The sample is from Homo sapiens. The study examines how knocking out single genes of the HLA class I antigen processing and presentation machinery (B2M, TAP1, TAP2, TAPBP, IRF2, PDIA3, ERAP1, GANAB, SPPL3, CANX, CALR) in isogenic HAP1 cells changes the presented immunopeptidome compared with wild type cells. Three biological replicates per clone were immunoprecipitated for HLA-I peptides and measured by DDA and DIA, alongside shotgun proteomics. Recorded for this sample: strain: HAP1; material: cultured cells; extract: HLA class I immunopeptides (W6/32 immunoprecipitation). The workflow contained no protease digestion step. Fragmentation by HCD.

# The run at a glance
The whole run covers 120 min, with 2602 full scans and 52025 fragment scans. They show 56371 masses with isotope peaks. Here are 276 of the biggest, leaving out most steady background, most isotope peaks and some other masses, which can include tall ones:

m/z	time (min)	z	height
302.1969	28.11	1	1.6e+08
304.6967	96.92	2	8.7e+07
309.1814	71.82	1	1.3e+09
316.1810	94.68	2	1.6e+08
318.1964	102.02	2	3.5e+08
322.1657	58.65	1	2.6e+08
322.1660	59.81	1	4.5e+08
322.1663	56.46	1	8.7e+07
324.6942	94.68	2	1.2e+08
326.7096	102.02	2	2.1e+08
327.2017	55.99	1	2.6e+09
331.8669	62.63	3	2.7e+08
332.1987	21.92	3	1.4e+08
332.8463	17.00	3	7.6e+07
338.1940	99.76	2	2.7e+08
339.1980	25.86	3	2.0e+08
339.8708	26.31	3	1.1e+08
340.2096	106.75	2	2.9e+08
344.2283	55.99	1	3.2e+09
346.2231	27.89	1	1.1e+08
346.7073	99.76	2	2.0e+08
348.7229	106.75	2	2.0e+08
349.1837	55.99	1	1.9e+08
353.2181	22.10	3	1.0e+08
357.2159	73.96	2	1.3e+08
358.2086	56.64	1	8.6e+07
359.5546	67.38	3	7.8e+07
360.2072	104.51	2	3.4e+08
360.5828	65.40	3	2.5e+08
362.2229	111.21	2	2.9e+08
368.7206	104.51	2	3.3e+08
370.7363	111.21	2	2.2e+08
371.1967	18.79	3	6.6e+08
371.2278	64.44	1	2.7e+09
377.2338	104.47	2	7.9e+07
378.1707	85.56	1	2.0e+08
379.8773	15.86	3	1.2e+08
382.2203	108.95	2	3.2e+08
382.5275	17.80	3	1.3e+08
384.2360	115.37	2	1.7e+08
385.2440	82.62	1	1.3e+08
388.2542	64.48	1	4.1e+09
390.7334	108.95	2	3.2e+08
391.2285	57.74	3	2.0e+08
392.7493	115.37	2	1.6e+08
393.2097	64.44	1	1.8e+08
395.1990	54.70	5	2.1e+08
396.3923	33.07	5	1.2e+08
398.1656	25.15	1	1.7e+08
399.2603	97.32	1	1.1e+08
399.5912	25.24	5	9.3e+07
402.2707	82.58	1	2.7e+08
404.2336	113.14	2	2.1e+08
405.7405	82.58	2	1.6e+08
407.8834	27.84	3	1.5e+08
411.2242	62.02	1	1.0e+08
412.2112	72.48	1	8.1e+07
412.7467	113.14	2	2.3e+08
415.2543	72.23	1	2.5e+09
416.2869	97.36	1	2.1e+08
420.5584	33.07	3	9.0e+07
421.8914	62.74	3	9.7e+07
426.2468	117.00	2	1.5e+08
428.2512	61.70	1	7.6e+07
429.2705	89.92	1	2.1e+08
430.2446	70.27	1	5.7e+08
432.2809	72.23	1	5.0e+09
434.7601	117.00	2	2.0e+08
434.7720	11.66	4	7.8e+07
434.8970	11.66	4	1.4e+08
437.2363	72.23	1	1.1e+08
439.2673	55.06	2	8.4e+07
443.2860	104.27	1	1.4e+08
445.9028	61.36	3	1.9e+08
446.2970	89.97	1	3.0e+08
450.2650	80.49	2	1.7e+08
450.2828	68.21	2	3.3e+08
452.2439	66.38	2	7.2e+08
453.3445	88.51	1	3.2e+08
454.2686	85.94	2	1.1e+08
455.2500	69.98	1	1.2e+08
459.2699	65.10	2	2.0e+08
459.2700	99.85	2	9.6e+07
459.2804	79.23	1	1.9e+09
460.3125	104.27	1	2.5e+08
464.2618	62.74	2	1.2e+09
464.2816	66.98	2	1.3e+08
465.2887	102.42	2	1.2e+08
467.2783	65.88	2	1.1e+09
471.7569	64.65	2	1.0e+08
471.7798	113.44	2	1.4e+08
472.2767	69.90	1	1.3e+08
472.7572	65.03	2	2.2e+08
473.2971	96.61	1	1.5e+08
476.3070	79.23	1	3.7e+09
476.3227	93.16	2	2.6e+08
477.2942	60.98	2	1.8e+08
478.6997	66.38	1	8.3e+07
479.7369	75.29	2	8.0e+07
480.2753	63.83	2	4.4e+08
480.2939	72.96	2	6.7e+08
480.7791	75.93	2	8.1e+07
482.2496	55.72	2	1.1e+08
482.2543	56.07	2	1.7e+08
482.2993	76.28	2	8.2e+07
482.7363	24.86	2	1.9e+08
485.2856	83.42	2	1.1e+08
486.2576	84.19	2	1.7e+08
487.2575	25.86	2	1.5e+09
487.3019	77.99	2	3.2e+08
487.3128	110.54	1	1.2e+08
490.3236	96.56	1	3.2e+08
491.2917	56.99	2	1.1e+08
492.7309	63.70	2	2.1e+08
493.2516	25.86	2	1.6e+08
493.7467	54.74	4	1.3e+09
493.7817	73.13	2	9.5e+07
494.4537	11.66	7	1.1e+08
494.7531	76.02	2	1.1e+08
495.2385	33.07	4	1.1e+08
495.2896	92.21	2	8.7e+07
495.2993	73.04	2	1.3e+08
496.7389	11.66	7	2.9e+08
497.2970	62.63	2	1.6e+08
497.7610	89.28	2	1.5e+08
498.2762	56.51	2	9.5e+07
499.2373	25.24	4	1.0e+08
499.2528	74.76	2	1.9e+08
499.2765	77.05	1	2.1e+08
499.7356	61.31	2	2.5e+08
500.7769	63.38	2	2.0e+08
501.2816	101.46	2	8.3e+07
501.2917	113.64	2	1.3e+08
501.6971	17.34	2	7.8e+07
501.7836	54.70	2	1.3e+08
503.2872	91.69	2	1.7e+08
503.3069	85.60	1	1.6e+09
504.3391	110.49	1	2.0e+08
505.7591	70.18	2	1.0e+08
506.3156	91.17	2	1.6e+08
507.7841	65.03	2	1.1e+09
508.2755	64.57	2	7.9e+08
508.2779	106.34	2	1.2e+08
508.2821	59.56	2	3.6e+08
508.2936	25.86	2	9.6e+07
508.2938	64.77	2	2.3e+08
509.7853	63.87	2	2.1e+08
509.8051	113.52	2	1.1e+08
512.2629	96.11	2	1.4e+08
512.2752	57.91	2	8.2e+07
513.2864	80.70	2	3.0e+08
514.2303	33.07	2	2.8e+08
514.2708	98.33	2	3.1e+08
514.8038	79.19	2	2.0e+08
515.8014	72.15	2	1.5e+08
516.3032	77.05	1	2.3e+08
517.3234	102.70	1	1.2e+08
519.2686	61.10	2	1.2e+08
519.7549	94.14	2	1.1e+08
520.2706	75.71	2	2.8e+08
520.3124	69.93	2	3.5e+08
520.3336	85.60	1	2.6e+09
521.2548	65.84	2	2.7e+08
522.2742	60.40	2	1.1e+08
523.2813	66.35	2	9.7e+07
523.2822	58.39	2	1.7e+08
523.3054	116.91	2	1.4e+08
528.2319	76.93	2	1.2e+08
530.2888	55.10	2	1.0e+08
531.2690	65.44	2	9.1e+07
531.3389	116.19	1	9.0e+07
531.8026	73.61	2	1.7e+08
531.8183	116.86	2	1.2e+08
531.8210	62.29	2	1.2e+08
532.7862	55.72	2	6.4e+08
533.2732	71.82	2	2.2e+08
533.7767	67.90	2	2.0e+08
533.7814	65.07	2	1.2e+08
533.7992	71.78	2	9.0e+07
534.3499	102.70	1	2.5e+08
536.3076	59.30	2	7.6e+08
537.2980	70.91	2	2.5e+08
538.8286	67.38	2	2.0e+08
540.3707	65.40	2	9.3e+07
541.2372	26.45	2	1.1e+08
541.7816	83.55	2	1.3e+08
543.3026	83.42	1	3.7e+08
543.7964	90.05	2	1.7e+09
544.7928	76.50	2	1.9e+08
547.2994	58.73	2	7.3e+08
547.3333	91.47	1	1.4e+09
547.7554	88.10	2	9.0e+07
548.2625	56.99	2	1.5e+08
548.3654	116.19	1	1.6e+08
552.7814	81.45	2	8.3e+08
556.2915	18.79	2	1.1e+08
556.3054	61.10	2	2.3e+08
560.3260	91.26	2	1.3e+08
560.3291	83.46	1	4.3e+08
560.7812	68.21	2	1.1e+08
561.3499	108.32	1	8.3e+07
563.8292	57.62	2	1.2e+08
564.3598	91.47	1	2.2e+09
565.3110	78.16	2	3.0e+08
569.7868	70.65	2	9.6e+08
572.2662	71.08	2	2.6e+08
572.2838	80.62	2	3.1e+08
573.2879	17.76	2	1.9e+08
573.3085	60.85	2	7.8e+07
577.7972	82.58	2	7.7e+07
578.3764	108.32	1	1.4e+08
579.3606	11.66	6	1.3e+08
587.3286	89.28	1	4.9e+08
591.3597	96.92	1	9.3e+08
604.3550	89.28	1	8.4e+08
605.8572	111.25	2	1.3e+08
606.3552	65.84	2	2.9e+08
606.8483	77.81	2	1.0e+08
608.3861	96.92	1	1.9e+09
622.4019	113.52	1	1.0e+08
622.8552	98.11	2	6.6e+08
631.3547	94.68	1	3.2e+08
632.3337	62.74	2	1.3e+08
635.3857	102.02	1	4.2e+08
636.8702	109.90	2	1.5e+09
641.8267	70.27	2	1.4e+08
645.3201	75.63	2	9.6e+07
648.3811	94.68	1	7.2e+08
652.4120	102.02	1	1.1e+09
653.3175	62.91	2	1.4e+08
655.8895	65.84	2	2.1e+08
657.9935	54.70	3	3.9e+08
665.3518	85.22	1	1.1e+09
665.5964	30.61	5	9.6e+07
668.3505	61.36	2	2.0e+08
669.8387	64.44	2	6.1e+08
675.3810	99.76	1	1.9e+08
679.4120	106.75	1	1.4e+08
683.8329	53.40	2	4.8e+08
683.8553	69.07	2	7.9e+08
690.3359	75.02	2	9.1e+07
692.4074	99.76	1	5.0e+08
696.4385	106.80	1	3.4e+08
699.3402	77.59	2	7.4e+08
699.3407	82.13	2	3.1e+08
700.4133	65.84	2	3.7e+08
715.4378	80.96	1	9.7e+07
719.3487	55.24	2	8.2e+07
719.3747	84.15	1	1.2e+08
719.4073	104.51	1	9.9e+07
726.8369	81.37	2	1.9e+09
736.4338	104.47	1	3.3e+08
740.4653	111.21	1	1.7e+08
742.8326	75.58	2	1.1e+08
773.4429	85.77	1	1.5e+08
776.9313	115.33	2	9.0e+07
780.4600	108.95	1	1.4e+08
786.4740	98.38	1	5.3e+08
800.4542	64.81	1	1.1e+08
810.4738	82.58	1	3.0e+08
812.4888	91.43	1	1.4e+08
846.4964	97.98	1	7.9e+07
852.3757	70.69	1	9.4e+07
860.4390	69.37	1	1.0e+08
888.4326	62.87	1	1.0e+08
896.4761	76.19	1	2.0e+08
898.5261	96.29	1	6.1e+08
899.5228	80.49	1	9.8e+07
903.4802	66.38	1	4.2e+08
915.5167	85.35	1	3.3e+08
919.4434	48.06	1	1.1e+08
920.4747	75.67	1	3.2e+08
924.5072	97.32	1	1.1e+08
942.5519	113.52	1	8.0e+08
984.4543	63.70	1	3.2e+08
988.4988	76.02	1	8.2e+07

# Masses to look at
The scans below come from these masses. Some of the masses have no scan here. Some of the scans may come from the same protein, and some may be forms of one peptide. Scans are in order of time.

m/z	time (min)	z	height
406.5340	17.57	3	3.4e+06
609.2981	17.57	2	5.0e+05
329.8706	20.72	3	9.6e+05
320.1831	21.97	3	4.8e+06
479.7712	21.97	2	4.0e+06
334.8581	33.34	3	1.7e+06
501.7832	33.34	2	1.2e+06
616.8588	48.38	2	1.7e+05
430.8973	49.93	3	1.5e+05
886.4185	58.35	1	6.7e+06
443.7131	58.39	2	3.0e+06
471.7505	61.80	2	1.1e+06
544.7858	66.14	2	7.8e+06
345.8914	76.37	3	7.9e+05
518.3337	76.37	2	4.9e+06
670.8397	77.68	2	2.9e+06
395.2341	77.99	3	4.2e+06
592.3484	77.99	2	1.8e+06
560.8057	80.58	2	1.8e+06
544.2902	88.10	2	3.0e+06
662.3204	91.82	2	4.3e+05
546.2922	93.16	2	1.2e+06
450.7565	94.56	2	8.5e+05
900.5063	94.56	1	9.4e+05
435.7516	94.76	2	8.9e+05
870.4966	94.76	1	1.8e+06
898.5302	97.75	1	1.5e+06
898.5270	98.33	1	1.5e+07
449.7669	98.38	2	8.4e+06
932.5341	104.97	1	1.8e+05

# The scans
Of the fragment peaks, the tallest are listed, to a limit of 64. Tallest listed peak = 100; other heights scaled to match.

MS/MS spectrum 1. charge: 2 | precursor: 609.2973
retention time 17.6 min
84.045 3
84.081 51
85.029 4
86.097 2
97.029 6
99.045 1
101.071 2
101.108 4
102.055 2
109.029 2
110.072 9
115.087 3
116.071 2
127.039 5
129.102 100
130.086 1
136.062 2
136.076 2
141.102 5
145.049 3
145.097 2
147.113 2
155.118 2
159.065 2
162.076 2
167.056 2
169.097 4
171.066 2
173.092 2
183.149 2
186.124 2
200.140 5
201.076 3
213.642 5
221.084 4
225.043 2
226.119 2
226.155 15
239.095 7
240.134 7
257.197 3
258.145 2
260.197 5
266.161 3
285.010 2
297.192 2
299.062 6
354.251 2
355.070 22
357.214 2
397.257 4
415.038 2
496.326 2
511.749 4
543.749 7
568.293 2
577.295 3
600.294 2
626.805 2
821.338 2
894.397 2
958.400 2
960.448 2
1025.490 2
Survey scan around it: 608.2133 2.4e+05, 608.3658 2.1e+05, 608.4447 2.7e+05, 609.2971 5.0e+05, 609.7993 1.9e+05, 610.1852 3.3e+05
Possible peptides: {"KEVSM(+15.99)DDHKL": "90%"}
Protein: Sodium/potassium-transporting ATPase subunit alpha-1 (ATP1A1, P05023)
Assigned peaks: 84.08 imm. K-17 | 110.07 imm. H | 240.13 b2-18 | 543.75 b9^2 | 260.20 y2 | 397.26 y3 | 101.11 a1 | 577.30 precursor-64^2 | 84.05 imm. E-18 | 960.45 y8 | 958.40 b8 | 600.29 precursor-18^2 | 86.10 imm. L/I | 1025.49 y9-64 | 821.34 b7 | 102.06 imm. E | 258.15 b2 | 357.21 b3 | 894.40 b8-64

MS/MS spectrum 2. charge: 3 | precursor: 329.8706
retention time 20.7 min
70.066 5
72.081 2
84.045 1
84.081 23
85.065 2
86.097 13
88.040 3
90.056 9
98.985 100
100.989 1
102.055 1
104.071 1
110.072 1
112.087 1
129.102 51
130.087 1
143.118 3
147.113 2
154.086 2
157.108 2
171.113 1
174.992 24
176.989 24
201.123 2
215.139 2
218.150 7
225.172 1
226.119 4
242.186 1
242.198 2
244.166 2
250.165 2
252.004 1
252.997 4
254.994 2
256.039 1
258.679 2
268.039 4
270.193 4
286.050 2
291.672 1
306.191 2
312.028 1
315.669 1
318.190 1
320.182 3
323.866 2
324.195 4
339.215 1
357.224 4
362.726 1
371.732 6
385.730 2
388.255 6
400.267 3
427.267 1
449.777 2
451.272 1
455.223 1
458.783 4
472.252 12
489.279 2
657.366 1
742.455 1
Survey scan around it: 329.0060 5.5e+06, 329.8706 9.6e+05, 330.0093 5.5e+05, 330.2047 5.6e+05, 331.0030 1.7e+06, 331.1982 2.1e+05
Possible peptides: {"RLSDKGLKA": "99%"}
Protein: Heterogeneous nuclear ribonucleoprotein U (HNRNPU, Q00839)
Assigned peaks: 84.08 imm. K-17 | 86.10 imm. L/I | 472.25 b4 | 90.06 y1 | 218.15 y2 | 388.26 y4 | 324.20 precursor-17^3 | 270.19 b2 | 357.22 b3 | 320.18 b6-18^2 | 88.04 imm. D | 323.87 precursor-18^3 | 201.12 y2-17 | 250.17 y5-17^2 | 258.68 y5^2 | 449.78 b8^2 | 385.73 b7^2 | 242.20 a2 | 291.67 b5-18^2 | 112.09 imm. R-17 | 339.22 b3-18 | 455.22 b4-17 | 657.37 b6

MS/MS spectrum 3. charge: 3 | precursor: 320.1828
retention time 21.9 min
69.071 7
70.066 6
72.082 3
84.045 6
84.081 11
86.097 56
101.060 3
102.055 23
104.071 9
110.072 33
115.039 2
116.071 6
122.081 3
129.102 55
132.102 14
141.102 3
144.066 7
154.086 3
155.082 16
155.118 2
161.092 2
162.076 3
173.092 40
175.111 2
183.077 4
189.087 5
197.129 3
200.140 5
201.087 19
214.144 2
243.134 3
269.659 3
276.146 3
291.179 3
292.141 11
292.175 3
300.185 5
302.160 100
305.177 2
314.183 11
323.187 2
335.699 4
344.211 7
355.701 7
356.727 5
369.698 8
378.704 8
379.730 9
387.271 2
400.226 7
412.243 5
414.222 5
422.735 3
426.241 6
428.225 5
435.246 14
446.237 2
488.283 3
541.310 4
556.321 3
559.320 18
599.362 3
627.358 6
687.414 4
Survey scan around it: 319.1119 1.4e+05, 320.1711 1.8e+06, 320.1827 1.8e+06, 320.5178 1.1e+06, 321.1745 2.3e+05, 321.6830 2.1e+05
Possible peptides: {"AEAKARAEI": "99%"}
Protein: Melanoma-associated antigen D2 (MAGED2, Q9UNF1)
Assigned peaks: 86.10 imm. L/I | 173.09 a2 | 102.06 imm. E | 201.09 b2 | 559.32 y5 | 132.10 y1 | 435.25 y8-18^2 | 84.08 imm. K-17 | 314.18 b6^2 | 379.73 y7^2 | 344.21 y6^2 | 627.36 b6 | 84.05 imm. E-18 | 414.22 b8^2 | 428.23 internal ARAE | 335.70 y6-17^2 | 687.41 y6 | 183.08 b2-18 | 541.31 y5-18 | 243.13 y2-18 | 599.36 a6 | 488.28 y4 | 305.18 b6-18^2

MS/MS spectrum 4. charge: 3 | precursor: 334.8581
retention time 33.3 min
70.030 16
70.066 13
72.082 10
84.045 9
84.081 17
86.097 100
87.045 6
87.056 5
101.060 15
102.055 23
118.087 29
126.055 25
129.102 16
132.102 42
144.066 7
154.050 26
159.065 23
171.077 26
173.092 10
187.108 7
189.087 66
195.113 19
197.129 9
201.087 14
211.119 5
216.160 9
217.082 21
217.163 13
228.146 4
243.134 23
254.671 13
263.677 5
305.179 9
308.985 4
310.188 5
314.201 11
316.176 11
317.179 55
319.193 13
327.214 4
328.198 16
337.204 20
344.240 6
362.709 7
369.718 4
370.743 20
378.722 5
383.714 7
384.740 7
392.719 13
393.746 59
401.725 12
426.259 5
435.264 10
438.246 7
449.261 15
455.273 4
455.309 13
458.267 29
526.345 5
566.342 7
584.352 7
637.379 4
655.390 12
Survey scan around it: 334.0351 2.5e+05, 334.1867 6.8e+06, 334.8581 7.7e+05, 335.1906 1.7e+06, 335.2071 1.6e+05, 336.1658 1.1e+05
Possible peptides: {"SEARVKAEL": "90%"}
Protein: Transcription factor IIIB 90 kDa subunit (BRF1, Q92994)
Assigned peaks: 86.10 imm. L/I | 189.09 a2 | 393.75 y7^2 | 132.10 y1 | 458.27 y8^2 | 102.06 imm. E | 243.13 y2-18 | 217.08 b2 | 84.08 imm. K-17 | 449.26 y8-18^2 | 455.31 internal ARVK | 72.08 imm. V | 84.05 imm. E-18 | 384.74 y7-18^2 | 362.71 b7-18^2 | 327.21 internal ARV

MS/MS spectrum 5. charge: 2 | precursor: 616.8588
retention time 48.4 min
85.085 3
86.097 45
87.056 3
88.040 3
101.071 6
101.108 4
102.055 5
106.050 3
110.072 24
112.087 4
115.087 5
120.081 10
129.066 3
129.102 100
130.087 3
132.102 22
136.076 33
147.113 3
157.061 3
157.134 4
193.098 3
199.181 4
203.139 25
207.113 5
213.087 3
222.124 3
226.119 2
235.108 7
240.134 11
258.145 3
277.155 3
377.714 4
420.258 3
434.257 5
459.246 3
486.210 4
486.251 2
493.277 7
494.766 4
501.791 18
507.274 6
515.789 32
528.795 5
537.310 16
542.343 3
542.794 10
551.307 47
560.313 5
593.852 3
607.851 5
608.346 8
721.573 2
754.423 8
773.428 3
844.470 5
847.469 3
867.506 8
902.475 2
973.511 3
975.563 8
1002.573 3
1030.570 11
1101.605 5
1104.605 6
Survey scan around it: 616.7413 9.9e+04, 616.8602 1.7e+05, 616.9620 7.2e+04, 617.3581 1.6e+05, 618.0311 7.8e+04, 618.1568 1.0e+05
Possible peptides: {"KEKRPDLYAL": "99%"}
Protein: THO complex subunit 2 (THOC2, Q8NI27)
Assigned peaks: 551.31 b9^2 | 86.10 imm. L/I | 136.08 imm. Y | 515.79 b8^2 | 203.14 y2 | 132.10 y1 | 240.13 b2-18 | 1030.57 b8 | 542.79 b9-17^2 | 608.35 precursor-17^2 | 975.56 y8 | 754.42 b6 | 867.51 b7 | 235.11 internal YA | 507.27 b8-17^2 | 1104.61 y9 | 607.85 precursor-18^2 | 102.06 imm. E | 207.11 internal YA-28 | 1101.61 b9 | 434.26 b7^2 | 112.09 imm. R-17 | 101.11 a1 | 377.71 b6^2 | 1002.57 a8 | 258.15 b2 | 277.16 internal LY | 542.34 b4 | 88.04 imm. D | 847.47 y7 | 213.09 internal PD

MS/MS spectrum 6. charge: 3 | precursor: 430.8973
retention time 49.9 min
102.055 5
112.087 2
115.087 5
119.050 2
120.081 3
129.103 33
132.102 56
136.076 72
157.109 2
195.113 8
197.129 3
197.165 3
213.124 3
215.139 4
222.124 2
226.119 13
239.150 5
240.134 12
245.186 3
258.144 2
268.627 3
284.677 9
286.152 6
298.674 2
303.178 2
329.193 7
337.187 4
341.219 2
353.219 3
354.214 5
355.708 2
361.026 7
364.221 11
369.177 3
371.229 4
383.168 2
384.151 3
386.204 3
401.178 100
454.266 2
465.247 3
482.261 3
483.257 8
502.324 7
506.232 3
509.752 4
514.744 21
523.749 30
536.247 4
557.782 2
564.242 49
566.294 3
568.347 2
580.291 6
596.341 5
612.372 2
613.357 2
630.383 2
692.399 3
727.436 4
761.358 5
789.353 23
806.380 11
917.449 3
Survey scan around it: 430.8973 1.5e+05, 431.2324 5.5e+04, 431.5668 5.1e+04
Possible peptides: {"REDYPQKEIL": "99%"}
Protein: Beta-citrylglutamate synthase B (RIMKLB, Q9ULI2)
Assigned peaks: 401.18 b3 | 136.08 imm. Y | 132.10 y1 | 564.24 b4 | 523.75 b8^2 | 789.35 b6 | 514.74 b8-18^2 | 226.12 internal PQ | 240.13 internal KE-18 | 364.22 y6^2 | 483.26 internal PQKE | 502.32 y4 | 286.15 b2 | 580.29 b9^2 | 761.36 a6 | 596.34 internal PQKEI | 102.06 imm. E | 354.21 internal PQK | 371.23 internal KEI | 727.44 y6 | 536.25 a4 | 386.20 internal QKE | 917.45 b7 | 384.15 b3-17 | 245.19 y2 | 353.22 internal KEI-18 | 612.37 y5-18 | 258.14 internal KE | 630.38 y5 | 613.36 y5-17 | 355.71 y6-17^2 | 112.09 imm. R-17 | 383.17 b3-18

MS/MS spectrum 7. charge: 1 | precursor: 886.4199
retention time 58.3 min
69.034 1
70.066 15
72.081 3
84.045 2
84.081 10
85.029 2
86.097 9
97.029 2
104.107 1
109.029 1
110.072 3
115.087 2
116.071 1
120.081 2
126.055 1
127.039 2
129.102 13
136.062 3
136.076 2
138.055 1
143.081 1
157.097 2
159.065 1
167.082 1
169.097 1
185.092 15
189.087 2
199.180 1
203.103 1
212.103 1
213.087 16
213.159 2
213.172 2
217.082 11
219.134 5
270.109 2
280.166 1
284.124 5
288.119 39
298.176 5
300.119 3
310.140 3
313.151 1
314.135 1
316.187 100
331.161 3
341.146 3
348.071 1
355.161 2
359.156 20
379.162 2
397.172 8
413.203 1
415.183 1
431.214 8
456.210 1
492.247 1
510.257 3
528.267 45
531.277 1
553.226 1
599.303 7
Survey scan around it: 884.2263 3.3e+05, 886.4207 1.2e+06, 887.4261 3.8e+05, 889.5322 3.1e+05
Possible peptides: {"SEAAPDPSL": "99%"}
Protein: Pleckstrin homology domain-containing family G member 4B (PLEKHG4B, Q96PX9)
Assigned peaks: 316.19 y3 | 528.27 y5 | 288.12 b3 | 359.16 b4 | 213.09 internal PD | 185.09 internal PS | 70.07 imm. P | 217.08 b2 | 86.10 imm. L/I | 431.21 y4 | 397.17 internal PDPS | 599.30 y6 | 219.13 y2 | 284.12 internal APD | 298.18 y3-18 | 331.16 a4 | 510.26 y5-18 | 310.14 internal PDP | 300.12 internal DPS | 341.15 b4-18 | 84.05 imm. E-18 | 355.16 internal AAPD | 157.10 internal PS-28 | 115.09 internal AA-28 | 189.09 a2 | 143.08 internal AA | 169.10 internal AP | 553.23 b6-18 | 167.08 internal PS-18 | 413.20 y4-18 | 456.21 b5

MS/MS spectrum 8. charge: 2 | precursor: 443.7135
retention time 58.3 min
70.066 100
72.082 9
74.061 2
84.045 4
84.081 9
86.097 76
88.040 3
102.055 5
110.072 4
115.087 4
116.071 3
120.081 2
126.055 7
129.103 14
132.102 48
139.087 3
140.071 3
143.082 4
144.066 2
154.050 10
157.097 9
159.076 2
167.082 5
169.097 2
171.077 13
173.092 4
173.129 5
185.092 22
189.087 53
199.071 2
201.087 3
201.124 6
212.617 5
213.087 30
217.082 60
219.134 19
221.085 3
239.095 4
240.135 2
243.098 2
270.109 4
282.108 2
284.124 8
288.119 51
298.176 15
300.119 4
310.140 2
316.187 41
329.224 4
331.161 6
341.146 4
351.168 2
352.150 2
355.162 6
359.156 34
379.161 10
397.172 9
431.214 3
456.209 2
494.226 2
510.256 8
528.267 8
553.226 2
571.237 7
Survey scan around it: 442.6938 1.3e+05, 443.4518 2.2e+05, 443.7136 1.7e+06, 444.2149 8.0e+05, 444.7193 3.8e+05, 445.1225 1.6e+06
The same neutral mass as scan 7, in a different charge state and at about the same time. The peaks in common include that scan's b2, b3, b4, b5, y2, y3, y4 and y5.
Possible peptides: {"SEAAPDPSL": "99%"}
Protein: Pleckstrin homology domain-containing family G member 4B (PLEKHG4B, Q96PX9)
Assigned peaks: 70.07 imm. P | 86.10 imm. L/I | 217.08 b2 | 189.09 a2 | 288.12 b3 | 132.10 y1 | 316.19 y3 | 359.16 b4 | 213.09 internal PD | 185.09 internal PS | 219.13 y2 | 298.18 y3-18 | 397.17 internal PDPS | 157.10 internal PS-28 | 510.26 y5-18 | 284.12 internal APD | 528.27 y5 | 571.24 b6 | 355.16 internal AAPD | 201.12 y2-18 | 331.16 a4 | 167.08 internal PS-18 | 102.06 imm. E | 300.12 internal DPS | 341.15 b4-18 | 115.09 internal AA-28 | 270.11 b3-18 | 173.09 internal EA-28 | 84.05 imm. E-18 | 143.08 internal AA | 431.21 y4 | 88.04 imm. D | 201.09 internal EA | 169.10 internal AP | 310.14 internal PDP | 199.07 b2-18 | 553.23 b6-18 | 456.21 b5 | 240.14 internal AAP | 282.11 internal DPS-18

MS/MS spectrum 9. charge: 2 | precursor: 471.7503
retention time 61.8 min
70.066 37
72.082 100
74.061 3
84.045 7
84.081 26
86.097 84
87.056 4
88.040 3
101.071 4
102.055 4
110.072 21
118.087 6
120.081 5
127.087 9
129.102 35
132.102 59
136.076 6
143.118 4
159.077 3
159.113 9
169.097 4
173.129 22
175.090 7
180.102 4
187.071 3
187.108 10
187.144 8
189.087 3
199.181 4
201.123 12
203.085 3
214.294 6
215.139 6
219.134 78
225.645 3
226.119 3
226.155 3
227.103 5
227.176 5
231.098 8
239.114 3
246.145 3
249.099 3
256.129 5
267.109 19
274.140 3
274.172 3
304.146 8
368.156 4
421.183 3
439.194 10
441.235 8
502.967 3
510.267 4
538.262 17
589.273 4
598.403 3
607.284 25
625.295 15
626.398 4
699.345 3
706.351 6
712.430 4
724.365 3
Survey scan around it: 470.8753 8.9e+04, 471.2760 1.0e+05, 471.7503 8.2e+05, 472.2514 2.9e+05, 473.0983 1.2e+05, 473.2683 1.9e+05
Possible peptides: {"HETAVSVSL": "99%"}
Protein: Phospholipid-transporting ATPase IF (ATP11B, Q9Y2G3)
Assigned peaks: 72.08 imm. V | 86.10 imm. L/I | 219.13 y2 | 132.10 y1 | 607.28 b6-18 | 110.07 imm. H | 267.11 b2 | 538.26 b5 | 625.30 b6 | 201.12 y2-18 | 439.19 b4 | 187.11 internal VS | 159.11 internal VS-28 | 231.10 internal ET | 304.15 b6-18^2 | 84.05 imm. E-18 | 706.35 b7-18 | 256.13 internal SVS-18 | 102.06 imm. E | 368.16 b3 | 510.27 a5 | 169.10 internal VS-18 | 74.06 imm. T | 724.37 b7 | 274.14 internal SVS | 239.11 a2 | 249.10 b2-18 | 421.18 b4-18

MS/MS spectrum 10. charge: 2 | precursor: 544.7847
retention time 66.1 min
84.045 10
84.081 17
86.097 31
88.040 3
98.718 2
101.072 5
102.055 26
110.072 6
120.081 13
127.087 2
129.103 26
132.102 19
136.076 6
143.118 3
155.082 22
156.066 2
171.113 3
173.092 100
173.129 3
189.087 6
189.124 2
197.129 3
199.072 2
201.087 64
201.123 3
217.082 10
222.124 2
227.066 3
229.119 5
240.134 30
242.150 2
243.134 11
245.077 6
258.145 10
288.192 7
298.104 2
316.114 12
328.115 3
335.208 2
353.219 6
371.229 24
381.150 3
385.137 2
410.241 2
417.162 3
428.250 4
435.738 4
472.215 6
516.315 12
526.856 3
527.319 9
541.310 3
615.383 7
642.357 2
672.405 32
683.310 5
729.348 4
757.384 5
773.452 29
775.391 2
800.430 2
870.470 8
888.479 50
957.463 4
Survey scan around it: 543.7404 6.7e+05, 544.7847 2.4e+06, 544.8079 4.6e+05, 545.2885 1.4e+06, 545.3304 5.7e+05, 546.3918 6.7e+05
Possible peptides: {"AEDTGVRVEL": "99%"}
Protein: Serine/threonine-protein kinase WNK2 (WNK2, Q9Y3S1)
Assigned peaks: 173.09 a2 | 201.09 b2 | 888.48 y8 | 672.41 y6 | 86.10 imm. L/I | 240.13 internal TGV-18 | 773.45 y7 | 102.06 imm. E | 132.10 y1 | 316.11 b3 | 516.32 y4 | 243.13 y2-18 | 258.15 internal TGV | 217.08 internal DT | 84.05 imm. E-18 | 870.47 y8-18 | 615.38 y5 | 189.09 internal DT-28 | 245.08 internal ED | 229.12 internal VE | 435.74 y8-18^2 | 957.46 b9 | 729.35 b7 | 227.07 internal ED-18 | 417.16 b4 | 201.12 internal VE-28 | 88.04 imm. D | 199.07 internal DT-18 | 298.10 b3-18

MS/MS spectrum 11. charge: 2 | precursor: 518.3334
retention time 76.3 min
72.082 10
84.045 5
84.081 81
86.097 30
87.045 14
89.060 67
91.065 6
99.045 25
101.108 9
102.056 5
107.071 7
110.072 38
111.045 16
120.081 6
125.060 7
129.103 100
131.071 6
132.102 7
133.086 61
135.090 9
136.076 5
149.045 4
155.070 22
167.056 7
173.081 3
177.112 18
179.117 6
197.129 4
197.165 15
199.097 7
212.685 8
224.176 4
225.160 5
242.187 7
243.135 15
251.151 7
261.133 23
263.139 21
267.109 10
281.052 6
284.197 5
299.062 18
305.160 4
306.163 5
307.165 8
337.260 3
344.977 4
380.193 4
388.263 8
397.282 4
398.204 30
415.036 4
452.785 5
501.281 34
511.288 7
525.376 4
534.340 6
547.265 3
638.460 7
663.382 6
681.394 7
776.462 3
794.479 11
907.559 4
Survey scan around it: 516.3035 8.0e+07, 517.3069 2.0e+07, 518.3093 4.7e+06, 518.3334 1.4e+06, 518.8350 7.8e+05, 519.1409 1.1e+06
Possible peptides: {"KLLAVIHEL": "99%"}
Protein: DNA repair and recombination protein RAD54B (RAD54B, Q9Y620)
Assigned peaks: 84.08 imm. K-17 | 110.07 imm. H | 398.20 y3 | 86.10 imm. L/I | 243.14 y2-18 | 794.48 y7 | 72.08 imm. V | 101.11 a1 | 388.26 b7^2 | 132.10 y1 | 638.46 b6 | 511.29 y4 | 242.19 b2 | 681.39 y6 | 663.38 y6-18 | 102.06 imm. E | 225.16 b2-17 | 84.05 imm. E-18 | 452.79 b8^2 | 284.20 internal LAV | 397.28 internal LLAV | 380.19 y3-18 | 224.18 b2-18 | 525.38 b5 | 907.56 y8 | 337.26 b3-18 | 776.46 y7-18

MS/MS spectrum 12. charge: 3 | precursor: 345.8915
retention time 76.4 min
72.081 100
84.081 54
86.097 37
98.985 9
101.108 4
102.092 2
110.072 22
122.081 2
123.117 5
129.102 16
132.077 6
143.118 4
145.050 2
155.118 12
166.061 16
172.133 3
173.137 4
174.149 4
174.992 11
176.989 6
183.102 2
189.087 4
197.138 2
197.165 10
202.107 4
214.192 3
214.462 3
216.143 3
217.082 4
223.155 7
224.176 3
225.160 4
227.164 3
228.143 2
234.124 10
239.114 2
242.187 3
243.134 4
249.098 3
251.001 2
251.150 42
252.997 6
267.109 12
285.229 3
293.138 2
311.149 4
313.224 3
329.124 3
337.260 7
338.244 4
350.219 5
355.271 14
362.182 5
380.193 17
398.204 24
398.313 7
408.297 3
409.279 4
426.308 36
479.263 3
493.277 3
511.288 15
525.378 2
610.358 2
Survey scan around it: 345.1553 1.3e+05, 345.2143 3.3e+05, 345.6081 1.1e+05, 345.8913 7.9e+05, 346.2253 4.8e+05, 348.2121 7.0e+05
Same neutral mass as scan 11, at another charge and at about the same time. Shared peaks include scan 11's b2, b5, y3 and y4.
Possible peptides: {"KLLAVIHEL": "99%"}
Protein: DNA repair and recombination protein RAD54B (RAD54B, Q9Y620)
Assigned peaks: 72.08 imm. V | 84.08 imm. K-17 | 251.15 internal IH | 86.10 imm. L/I | 426.31 b4 | 398.20 y3 | 110.07 imm. H | 380.19 y3-18 | 511.29 y4 | 355.27 b3 | 267.11 internal HE | 337.26 b3-18 | 398.31 a4 | 223.16 internal IH-28 | 350.22 internal VIH | 101.11 a1 | 243.13 y2-18 | 225.16 b2-17 | 409.28 b4-17 | 338.24 b3-17 | 408.30 b4-18 | 224.18 b2-18 | 242.19 b2 | 493.28 y4-18 | 249.10 internal HE-18 | 214.19 a2 | 479.26 internal VIHE | 610.36 y5 | 239.11 internal HE-28 | 525.38 b5

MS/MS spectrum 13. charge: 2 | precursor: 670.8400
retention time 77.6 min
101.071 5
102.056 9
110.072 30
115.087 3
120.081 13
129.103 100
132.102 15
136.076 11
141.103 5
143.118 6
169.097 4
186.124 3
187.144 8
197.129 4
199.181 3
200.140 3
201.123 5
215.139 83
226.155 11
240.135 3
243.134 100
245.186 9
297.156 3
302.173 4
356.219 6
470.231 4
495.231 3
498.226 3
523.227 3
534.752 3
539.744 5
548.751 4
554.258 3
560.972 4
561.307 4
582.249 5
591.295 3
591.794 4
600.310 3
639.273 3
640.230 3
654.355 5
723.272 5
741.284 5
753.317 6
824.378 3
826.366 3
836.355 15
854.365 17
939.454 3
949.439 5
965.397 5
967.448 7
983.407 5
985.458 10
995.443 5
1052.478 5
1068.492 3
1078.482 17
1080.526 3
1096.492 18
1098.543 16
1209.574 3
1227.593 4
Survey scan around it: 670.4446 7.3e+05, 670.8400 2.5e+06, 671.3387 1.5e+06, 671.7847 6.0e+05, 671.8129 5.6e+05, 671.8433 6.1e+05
Possible peptides: {"IELSDEHGNTIL": "99%"}
Protein: Abnormal spindle-like microcephaly-associated protein (ASPM, Q8IZT6)
Assigned peaks: 243.13 b2 | 215.14 a2 | 110.07 imm. H | 1096.49 b10 | 1078.48 b10-18 | 1098.54 y10 | 132.10 y1 | 985.46 y9 | 102.06 imm. E | 245.19 y2 | 967.45 y9-18 | 356.22 b3 | 539.74 b10-18^2 | 654.36 y6 | 995.44 b9 | 201.12 internal LS | 1227.59 y11 | 548.75 b10^2 | 1068.49 a10 | 824.38 b7 | 498.23 b9^2 | 1080.53 y10-18 | 1209.57 b11

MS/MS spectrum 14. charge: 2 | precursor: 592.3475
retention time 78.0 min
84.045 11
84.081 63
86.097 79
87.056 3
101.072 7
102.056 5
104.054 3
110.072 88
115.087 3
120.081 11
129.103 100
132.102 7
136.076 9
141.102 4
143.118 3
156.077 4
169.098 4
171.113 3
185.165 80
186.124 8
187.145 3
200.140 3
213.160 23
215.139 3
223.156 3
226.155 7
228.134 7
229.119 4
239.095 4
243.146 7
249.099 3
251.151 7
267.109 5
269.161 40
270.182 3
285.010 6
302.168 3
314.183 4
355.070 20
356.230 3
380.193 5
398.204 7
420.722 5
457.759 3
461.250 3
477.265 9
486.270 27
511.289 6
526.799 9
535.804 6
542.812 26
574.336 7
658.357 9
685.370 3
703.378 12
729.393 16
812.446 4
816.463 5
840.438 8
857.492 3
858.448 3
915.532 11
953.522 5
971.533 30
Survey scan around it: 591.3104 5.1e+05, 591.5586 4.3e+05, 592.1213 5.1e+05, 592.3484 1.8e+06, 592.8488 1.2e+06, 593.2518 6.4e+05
Possible peptides: {"VLGGKAFLEHL": "99%"}
Protein: Centrosomal protein of 76 kDa (CEP76, Q8TAP6)
Assigned peaks: 110.07 imm. H | 185.17 a2 | 86.10 imm. L/I | 84.08 imm. K-17 | 269.16 y2 | 971.53 y9 | 486.27 y9^2 | 542.81 y10^2 | 213.16 b2 | 729.39 y6 | 120.08 imm. F | 84.05 imm. E-18 | 915.53 b9 | 477.27 y9-18^2 | 658.36 y5 | 526.80 b10^2 | 186.12 internal GK | 228.13 internal LGG | 398.20 y3 | 243.15 internal GGK | 251.15 y2-18 | 132.10 y1 | 511.29 y4 | 953.52 y9-18 | 267.11 internal EH | 102.06 imm. E | 380.19 y3-18 | 314.18 internal GGKA | 200.14 internal KA | 457.76 y8^2 | 356.23 internal LGGK | 143.12 internal LG-28 | 249.10 internal EH-18 | 270.18 b3 | 171.11 internal LG | 857.49 y7

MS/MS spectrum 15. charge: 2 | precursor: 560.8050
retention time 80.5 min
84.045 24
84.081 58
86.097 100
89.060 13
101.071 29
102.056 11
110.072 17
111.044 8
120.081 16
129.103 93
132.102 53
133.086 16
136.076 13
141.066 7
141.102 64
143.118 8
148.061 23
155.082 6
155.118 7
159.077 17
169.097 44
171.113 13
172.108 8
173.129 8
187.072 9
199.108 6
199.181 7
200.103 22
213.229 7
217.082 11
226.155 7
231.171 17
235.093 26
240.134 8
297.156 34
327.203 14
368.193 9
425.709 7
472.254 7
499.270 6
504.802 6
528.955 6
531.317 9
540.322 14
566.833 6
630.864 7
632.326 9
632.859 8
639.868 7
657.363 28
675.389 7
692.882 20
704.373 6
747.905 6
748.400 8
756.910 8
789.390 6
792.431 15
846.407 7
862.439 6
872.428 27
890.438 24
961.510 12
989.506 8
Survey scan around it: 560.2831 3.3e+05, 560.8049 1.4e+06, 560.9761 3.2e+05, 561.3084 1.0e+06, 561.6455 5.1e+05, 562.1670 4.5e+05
Possible peptides: {"GEFREIGTVI": "90%"}
Protein: Atlastin-2 (ATL2, Q8NHH9)
Assigned peaks: 86.10 imm. L/I | 132.10 y1 | 872.43 b8-18 | 890.44 b8 | 84.05 imm. E-18 | 231.17 y2 | 159.08 a2 | 120.08 imm. F | 961.51 a9 | 102.06 imm. E | 187.07 b2 | 989.51 b9 | 862.44 a8 | 789.39 b7

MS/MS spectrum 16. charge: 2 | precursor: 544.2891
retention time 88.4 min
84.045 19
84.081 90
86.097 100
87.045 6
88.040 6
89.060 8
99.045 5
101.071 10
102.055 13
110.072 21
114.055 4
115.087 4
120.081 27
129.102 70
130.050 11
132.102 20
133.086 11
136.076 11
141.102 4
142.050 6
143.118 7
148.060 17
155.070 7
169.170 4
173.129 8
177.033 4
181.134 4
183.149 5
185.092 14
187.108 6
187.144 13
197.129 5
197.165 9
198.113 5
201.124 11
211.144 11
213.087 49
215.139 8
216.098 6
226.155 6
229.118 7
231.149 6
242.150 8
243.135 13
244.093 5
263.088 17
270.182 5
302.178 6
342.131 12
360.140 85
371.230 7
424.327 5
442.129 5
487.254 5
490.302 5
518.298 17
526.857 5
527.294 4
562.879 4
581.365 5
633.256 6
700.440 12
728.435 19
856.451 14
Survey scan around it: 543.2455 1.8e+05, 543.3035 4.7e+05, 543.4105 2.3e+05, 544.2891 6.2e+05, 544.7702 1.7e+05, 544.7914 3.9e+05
Possible peptides: {"KIEFPLPDE": "99%"}
Protein: 26S proteasome regulatory subunit 4 (PSMC1, P62191)
Assigned peaks: 86.10 imm. L/I | 84.08 imm. K-17 | 360.14 y3 | 120.08 imm. F | 728.44 b6 | 84.05 imm. E-18 | 148.06 y1 | 518.30 b4 | 263.09 y2 | 102.06 imm. E | 700.44 a6 | 342.13 y3-18 | 130.05 y1-18 | 371.23 b3 | 88.04 imm. D | 490.30 a4 | 487.25 internal IEFP

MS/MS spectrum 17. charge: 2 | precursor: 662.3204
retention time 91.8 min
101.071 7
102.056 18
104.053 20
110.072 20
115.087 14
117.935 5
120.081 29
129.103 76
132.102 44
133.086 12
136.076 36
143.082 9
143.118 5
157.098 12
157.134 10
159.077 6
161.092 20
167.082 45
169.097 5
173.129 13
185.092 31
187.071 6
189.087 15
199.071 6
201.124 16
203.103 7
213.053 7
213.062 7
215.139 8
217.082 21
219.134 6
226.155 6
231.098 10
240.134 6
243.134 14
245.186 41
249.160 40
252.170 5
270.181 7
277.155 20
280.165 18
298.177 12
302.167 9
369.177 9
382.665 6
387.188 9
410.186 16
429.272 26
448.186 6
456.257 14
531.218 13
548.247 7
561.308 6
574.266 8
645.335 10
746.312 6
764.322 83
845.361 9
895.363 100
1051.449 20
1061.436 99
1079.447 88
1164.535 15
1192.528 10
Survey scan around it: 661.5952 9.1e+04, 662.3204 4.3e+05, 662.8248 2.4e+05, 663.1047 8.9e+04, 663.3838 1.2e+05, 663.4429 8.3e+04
Possible peptides: {"SEFREDMPSIL": "99%"}
Protein: THO complex subunit 2 (THOC2, Q8NI27)
Assigned peaks: 895.36 b7 | 1061.44 b9-18 | 1079.45 b9 | 764.32 b6 | 167.08 internal PS-18 | 132.10 y1 | 245.19 y2 | 185.09 internal PS | 120.08 imm. F | 429.27 y4 | 217.08 b2 | 104.05 imm. M | 1051.45 a9 | 280.17 internal PSI-18 | 102.06 imm. E | 201.12 internal SI | 1164.54 a10 | 189.09 a2 | 173.13 internal SI-28 | 531.22 b9-18^2 | 298.18 internal PSI | 157.10 internal PS-28 | 1192.53 b10 | 548.25 internal FRED | 382.67 b6^2 | 448.19 b7^2 | 746.31 b6-18 | 199.07 b2-18

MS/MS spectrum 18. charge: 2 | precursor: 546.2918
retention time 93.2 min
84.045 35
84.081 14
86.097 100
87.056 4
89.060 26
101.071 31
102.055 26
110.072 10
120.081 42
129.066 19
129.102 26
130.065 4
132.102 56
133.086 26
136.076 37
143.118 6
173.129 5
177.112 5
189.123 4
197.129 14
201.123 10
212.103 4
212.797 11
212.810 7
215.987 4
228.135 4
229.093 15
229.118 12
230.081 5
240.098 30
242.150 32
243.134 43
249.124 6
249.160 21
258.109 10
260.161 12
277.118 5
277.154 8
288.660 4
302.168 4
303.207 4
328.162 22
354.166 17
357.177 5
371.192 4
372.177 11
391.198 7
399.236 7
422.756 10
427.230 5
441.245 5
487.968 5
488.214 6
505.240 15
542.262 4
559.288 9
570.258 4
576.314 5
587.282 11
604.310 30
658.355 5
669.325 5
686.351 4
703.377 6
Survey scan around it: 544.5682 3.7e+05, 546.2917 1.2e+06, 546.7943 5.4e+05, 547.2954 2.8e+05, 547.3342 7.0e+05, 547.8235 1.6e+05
Possible peptides: {"YLNNVVEQL": "98%"}
Protein: Mitotic spindle assembly checkpoint protein MAD2A (MAD2L1, Q13257)
Assigned peaks: 86.10 imm. L/I | 132.10 y1 | 243.13 y2-17 | 136.08 imm. Y | 84.05 imm. E-18 | 242.15 y2-18 | 101.07 imm. Q | 604.31 b5 | 102.06 imm. E | 328.16 internal NNV | 249.16 a2 | 505.24 b4 | 260.16 y2 | 372.18 y3-17 | 587.28 b5-17 | 277.15 b2 | 391.20 b3 | 488.21 b4-17 | 703.38 b6 | 576.31 a5 | 357.18 internal VEQ | 427.23 internal NNVV | 441.25 internal LNNV | 686.35 b6-17 | 371.19 y3-18 | 87.06 imm. N

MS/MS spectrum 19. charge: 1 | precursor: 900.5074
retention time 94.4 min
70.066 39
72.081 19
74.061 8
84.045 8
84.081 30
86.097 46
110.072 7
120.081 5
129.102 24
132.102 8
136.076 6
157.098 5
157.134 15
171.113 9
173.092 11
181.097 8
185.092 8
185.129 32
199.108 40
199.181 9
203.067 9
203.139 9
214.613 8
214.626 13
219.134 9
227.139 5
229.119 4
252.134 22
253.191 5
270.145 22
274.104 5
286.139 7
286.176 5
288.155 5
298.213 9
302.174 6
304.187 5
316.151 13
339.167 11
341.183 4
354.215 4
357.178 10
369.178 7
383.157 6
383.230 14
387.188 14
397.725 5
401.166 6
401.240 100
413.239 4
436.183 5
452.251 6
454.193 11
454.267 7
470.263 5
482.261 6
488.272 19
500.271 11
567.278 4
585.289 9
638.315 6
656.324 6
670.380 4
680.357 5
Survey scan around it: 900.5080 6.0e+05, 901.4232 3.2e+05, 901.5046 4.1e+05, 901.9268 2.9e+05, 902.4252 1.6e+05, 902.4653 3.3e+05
Possible peptides: {"ALLDSPTAL": "95%"}
Protein: Kinesin-like protein KIF16B (KIF16B, Q96L93)
Assigned peaks: 401.24 y4 | 86.10 imm. L/I | 199.11 internal PT | 70.07 imm. P | 185.13 b2 | 270.15 internal PTA | 252.13 internal PTA-18 | 488.27 y5 | 157.13 a2 | 383.23 y4-18 | 316.15 internal LDS | 500.27 b5 | 173.09 internal TA | 357.18 internal SPTA | 203.07 internal DS | 171.11 internal PT-28 | 585.29 y6-18 | 203.14 y2 | 298.21 b3 | 185.09 internal SP | 181.10 internal PT-18 | 132.10 y1 | 74.06 imm. T | 286.14 internal SPT | 401.17 internal DSPT | 482.26 b5-18 | 286.18 y3-18 | 304.19 y3 | 680.36 b7-18 | 470.26 y5-18 | 157.10 internal SP-28 | 229.12 internal LD | 413.24 b4

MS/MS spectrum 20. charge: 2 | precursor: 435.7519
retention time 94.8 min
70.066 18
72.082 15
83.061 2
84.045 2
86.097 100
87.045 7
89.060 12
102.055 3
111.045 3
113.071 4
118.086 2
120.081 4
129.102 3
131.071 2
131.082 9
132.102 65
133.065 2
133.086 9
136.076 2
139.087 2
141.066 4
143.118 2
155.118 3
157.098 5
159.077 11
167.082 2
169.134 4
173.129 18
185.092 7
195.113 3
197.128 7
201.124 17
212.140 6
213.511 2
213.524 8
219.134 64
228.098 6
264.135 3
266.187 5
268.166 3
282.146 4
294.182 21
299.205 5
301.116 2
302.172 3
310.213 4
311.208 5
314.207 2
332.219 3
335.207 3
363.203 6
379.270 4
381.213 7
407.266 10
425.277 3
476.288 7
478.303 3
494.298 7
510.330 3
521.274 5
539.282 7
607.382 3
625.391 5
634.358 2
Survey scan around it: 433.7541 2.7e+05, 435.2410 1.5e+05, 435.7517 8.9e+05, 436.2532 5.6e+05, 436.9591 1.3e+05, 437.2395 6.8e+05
Possible peptides: {"ASSPPVLSL": "98%"}
Protein: Abnormal spindle-like microcephaly-associated protein (ASPM, Q8IZT6)
Assigned peaks: 86.10 imm. L/I | 132.10 y1 | 219.13 y2 | 294.18 internal PPV | 70.07 imm. P | 201.12 y2-18 | 72.08 imm. V | 159.08 b2 | 407.27 internal PPVL | 131.08 a2 | 197.13 internal PV | 381.21 internal SPPV | 494.30 internal PPVLS | 539.28 b6 | 185.09 internal SP | 228.10 b3-18 | 625.39 y6 | 521.27 b6-18 | 157.10 internal SP-28 | 169.13 internal PV-28 | 141.07 b2-18 | 310.21 internal PVL | 282.15 internal SPP | 195.11 internal PP | 510.33 y5-18 | 332.22 y3 | 264.14 internal SPP-18 | 607.38 y6-18 | 634.36 b7-18 | 314.21 y3-18 | 167.08 internal SP-18

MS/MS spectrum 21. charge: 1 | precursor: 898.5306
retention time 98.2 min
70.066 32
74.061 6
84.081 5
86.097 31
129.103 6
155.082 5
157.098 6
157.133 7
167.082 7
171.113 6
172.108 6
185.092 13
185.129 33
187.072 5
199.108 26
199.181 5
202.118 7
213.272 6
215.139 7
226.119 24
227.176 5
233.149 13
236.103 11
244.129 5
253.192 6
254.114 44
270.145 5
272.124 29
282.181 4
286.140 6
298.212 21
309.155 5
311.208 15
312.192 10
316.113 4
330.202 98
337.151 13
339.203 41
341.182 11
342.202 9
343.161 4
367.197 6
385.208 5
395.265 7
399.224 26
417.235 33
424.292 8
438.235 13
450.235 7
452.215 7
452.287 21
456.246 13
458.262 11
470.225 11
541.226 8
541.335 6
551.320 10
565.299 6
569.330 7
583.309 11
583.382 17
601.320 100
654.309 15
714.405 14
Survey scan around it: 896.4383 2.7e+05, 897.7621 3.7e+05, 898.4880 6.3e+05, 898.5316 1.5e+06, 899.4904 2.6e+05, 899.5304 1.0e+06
Possible peptides: {"ALLPSSPTL": "99%"}
Protein: Transcription factor IIIB 90 kDa subunit (BRF1, Q92994)
Assigned peaks: 601.32 y6 | 330.20 y3 | 254.11 internal PSS-18 | 417.24 y4 | 185.13 b2 | 70.07 imm. P | 86.10 imm. L/I | 272.12 internal PSS | 199.11 internal PT | 399.22 y4-18 | 298.21 b3 | 714.41 y7 | 233.15 y2 | 185.09 internal PS | 470.23 internal PSSPT | 583.31 y6-18 | 312.19 y3-18 | 551.32 b6-18 | 167.08 internal PS-18 | 215.14 y2-18 | 395.27 b4 | 157.13 a2 | 569.33 b6 | 286.14 internal SPT | 541.34 a6 | 171.11 internal PT-28 | 74.06 imm. T | 157.10 internal PS-28 | 227.18 internal LL | 385.21 internal LPSS | 199.18 internal LL-28

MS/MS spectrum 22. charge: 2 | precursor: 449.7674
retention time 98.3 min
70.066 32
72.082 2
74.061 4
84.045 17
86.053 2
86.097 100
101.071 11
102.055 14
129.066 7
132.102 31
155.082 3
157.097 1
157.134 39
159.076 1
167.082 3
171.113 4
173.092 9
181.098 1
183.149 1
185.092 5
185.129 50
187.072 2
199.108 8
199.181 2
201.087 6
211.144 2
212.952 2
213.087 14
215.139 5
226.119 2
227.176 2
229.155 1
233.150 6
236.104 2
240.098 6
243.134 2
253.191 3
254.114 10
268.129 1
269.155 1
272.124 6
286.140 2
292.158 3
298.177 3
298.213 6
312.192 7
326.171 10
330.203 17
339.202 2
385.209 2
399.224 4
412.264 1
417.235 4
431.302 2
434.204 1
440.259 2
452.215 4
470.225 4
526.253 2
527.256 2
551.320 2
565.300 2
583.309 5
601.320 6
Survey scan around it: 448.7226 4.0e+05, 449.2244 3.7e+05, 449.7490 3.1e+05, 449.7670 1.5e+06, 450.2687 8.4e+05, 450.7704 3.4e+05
The same neutral mass as scan 21, at another charge and at about the same time. Shared peaks include that scan's b2, b3, y2, y3, y4 and y6.
Possible peptides: {"ALLPSSPTL": "99%"}
Protein: Transcription factor IIIB 90 kDa subunit (BRF1, Q92994)
Assigned peaks: 86.10 imm. L/I | 185.13 b2 | 157.13 a2 | 70.07 imm. P | 132.10 y1 | 330.20 y3 | 254.11 internal PSS-18 | 199.11 internal PT | 312.19 y3-18 | 233.15 y2 | 298.21 b3 | 272.12 internal PSS | 601.32 y6 | 185.09 internal PS | 215.14 y2-18 | 583.31 y6-18 | 171.11 internal PT-28 | 399.22 y4-18 | 74.06 imm. T | 470.23 internal PSSPT | 417.24 y4 | 298.18 internal LPS | 167.08 internal PS-18 | 286.14 internal SPT | 385.21 internal LPSS | 211.14 internal LP | 199.18 internal LL-28 | 551.32 b6-18 | 227.18 internal LL | 181.10 internal PT-18 | 268.13 internal SPT-18 | 157.10 internal PS-28 | 183.15 internal LP-28

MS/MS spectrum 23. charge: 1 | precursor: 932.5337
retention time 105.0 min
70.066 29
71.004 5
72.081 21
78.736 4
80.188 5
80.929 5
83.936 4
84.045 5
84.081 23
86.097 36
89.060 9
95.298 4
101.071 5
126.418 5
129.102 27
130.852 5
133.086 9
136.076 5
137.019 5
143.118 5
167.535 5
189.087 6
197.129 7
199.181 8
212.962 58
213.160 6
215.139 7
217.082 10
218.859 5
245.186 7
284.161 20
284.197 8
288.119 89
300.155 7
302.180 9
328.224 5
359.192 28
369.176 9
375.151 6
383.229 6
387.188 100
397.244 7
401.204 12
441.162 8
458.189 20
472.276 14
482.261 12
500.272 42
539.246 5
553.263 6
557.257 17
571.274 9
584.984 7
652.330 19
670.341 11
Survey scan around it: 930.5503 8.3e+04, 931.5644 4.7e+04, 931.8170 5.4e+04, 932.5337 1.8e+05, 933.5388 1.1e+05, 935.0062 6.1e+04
Possible peptides: {"SEAVISTIL": "98%"}
Protein: Phospholipid-transporting ATPase IF (ATP11B, Q9Y2G3)
Assigned peaks: 387.19 b4 | 288.12 b3 | 500.27 b5 | 86.10 imm. L/I | 359.19 a4 | 72.08 imm. V | 472.28 a5 | 482.26 b5-18 | 670.34 b7-18 | 217.08 b2 | 369.18 b4-18 | 284.20 internal AVI | 245.19 y2 | 215.14 internal TI | 197.13 internal TI-18 | 300.16 internal EAV | 213.16 internal VI | 189.09 a2 | 84.05 imm. E-18 | 328.22 y3-18

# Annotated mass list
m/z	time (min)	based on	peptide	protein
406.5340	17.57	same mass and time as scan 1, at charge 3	KEVSM(+15.99)DDHKL	ATP1A1
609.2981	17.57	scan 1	KEVSM(+15.99)DDHKL	ATP1A1
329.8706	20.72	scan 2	RLSDKGLKA	HNRNPU
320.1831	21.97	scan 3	AEAKARAEI	MAGED2
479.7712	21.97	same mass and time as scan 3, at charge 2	AEAKARAEI	MAGED2
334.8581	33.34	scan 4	SEARVKAEL	BRF1
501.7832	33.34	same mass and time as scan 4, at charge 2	SEARVKAEL	BRF1
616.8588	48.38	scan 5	KEKRPDLYAL	THOC2
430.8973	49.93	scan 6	REDYPQKEIL	RIMKLB
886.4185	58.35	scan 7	SEAAPDPSL	PLEKHG4B
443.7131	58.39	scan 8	SEAAPDPSL	PLEKHG4B
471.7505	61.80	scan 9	HETAVSVSL	ATP11B
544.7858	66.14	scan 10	AEDTGVRVEL	WNK2
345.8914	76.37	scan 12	KLLAVIHEL	RAD54B
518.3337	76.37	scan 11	KLLAVIHEL	RAD54B
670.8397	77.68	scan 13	IELSDEHGNTIL	ASPM
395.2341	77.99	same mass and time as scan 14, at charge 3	VLGGKAFLEHL	CEP76
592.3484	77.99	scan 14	VLGGKAFLEHL	CEP76
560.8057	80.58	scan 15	GEFREIGTVI	ATL2
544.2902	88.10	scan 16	KIEFPLPDE	PSMC1
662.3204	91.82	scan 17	SEFREDMPSIL	THOC2
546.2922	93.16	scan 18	YLNNVVEQL	MAD2L1
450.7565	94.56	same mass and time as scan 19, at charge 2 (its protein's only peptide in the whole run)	ALLDSPTAL	KIF16B (rests on one peptide)
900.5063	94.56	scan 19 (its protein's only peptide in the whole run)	ALLDSPTAL	KIF16B (rests on one peptide)
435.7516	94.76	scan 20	ASSPPVLSL	ASPM
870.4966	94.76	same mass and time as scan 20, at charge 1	ASSPPVLSL	ASPM
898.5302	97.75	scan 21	ALLPSSPTL	BRF1
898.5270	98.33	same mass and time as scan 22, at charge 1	ALLPSSPTL	BRF1
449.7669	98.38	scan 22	ALLPSSPTL	BRF1
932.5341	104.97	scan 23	SEAVISTIL	ATP11B

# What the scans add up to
- Scans 4, 21 and 22: 2 peptides of Transcription factor IIIB 90 kDa subunit (BRF1, Q92994). These scans cover residues 465-473 and 609-617 of its 677 residues.
- Scans 5 and 17: 2 peptides of THO complex subunit 2 (THOC2, Q8NI27). These scans cover residues 74-84 and 1156-1165 of its 1593 residues.
- Scans 9 and 23: 2 peptides of Phospholipid-transporting ATPase IF (ATP11B, Q9Y2G3). These scans cover residues 299-307 and 710-718 of its 1177 residues.
- Scans 13 and 20: 2 peptides of Abnormal spindle-like microcephaly-associated protein (ASPM, Q8IZT6). These scans cover residues 33-41 and 1021-1032 of its 3477 residues.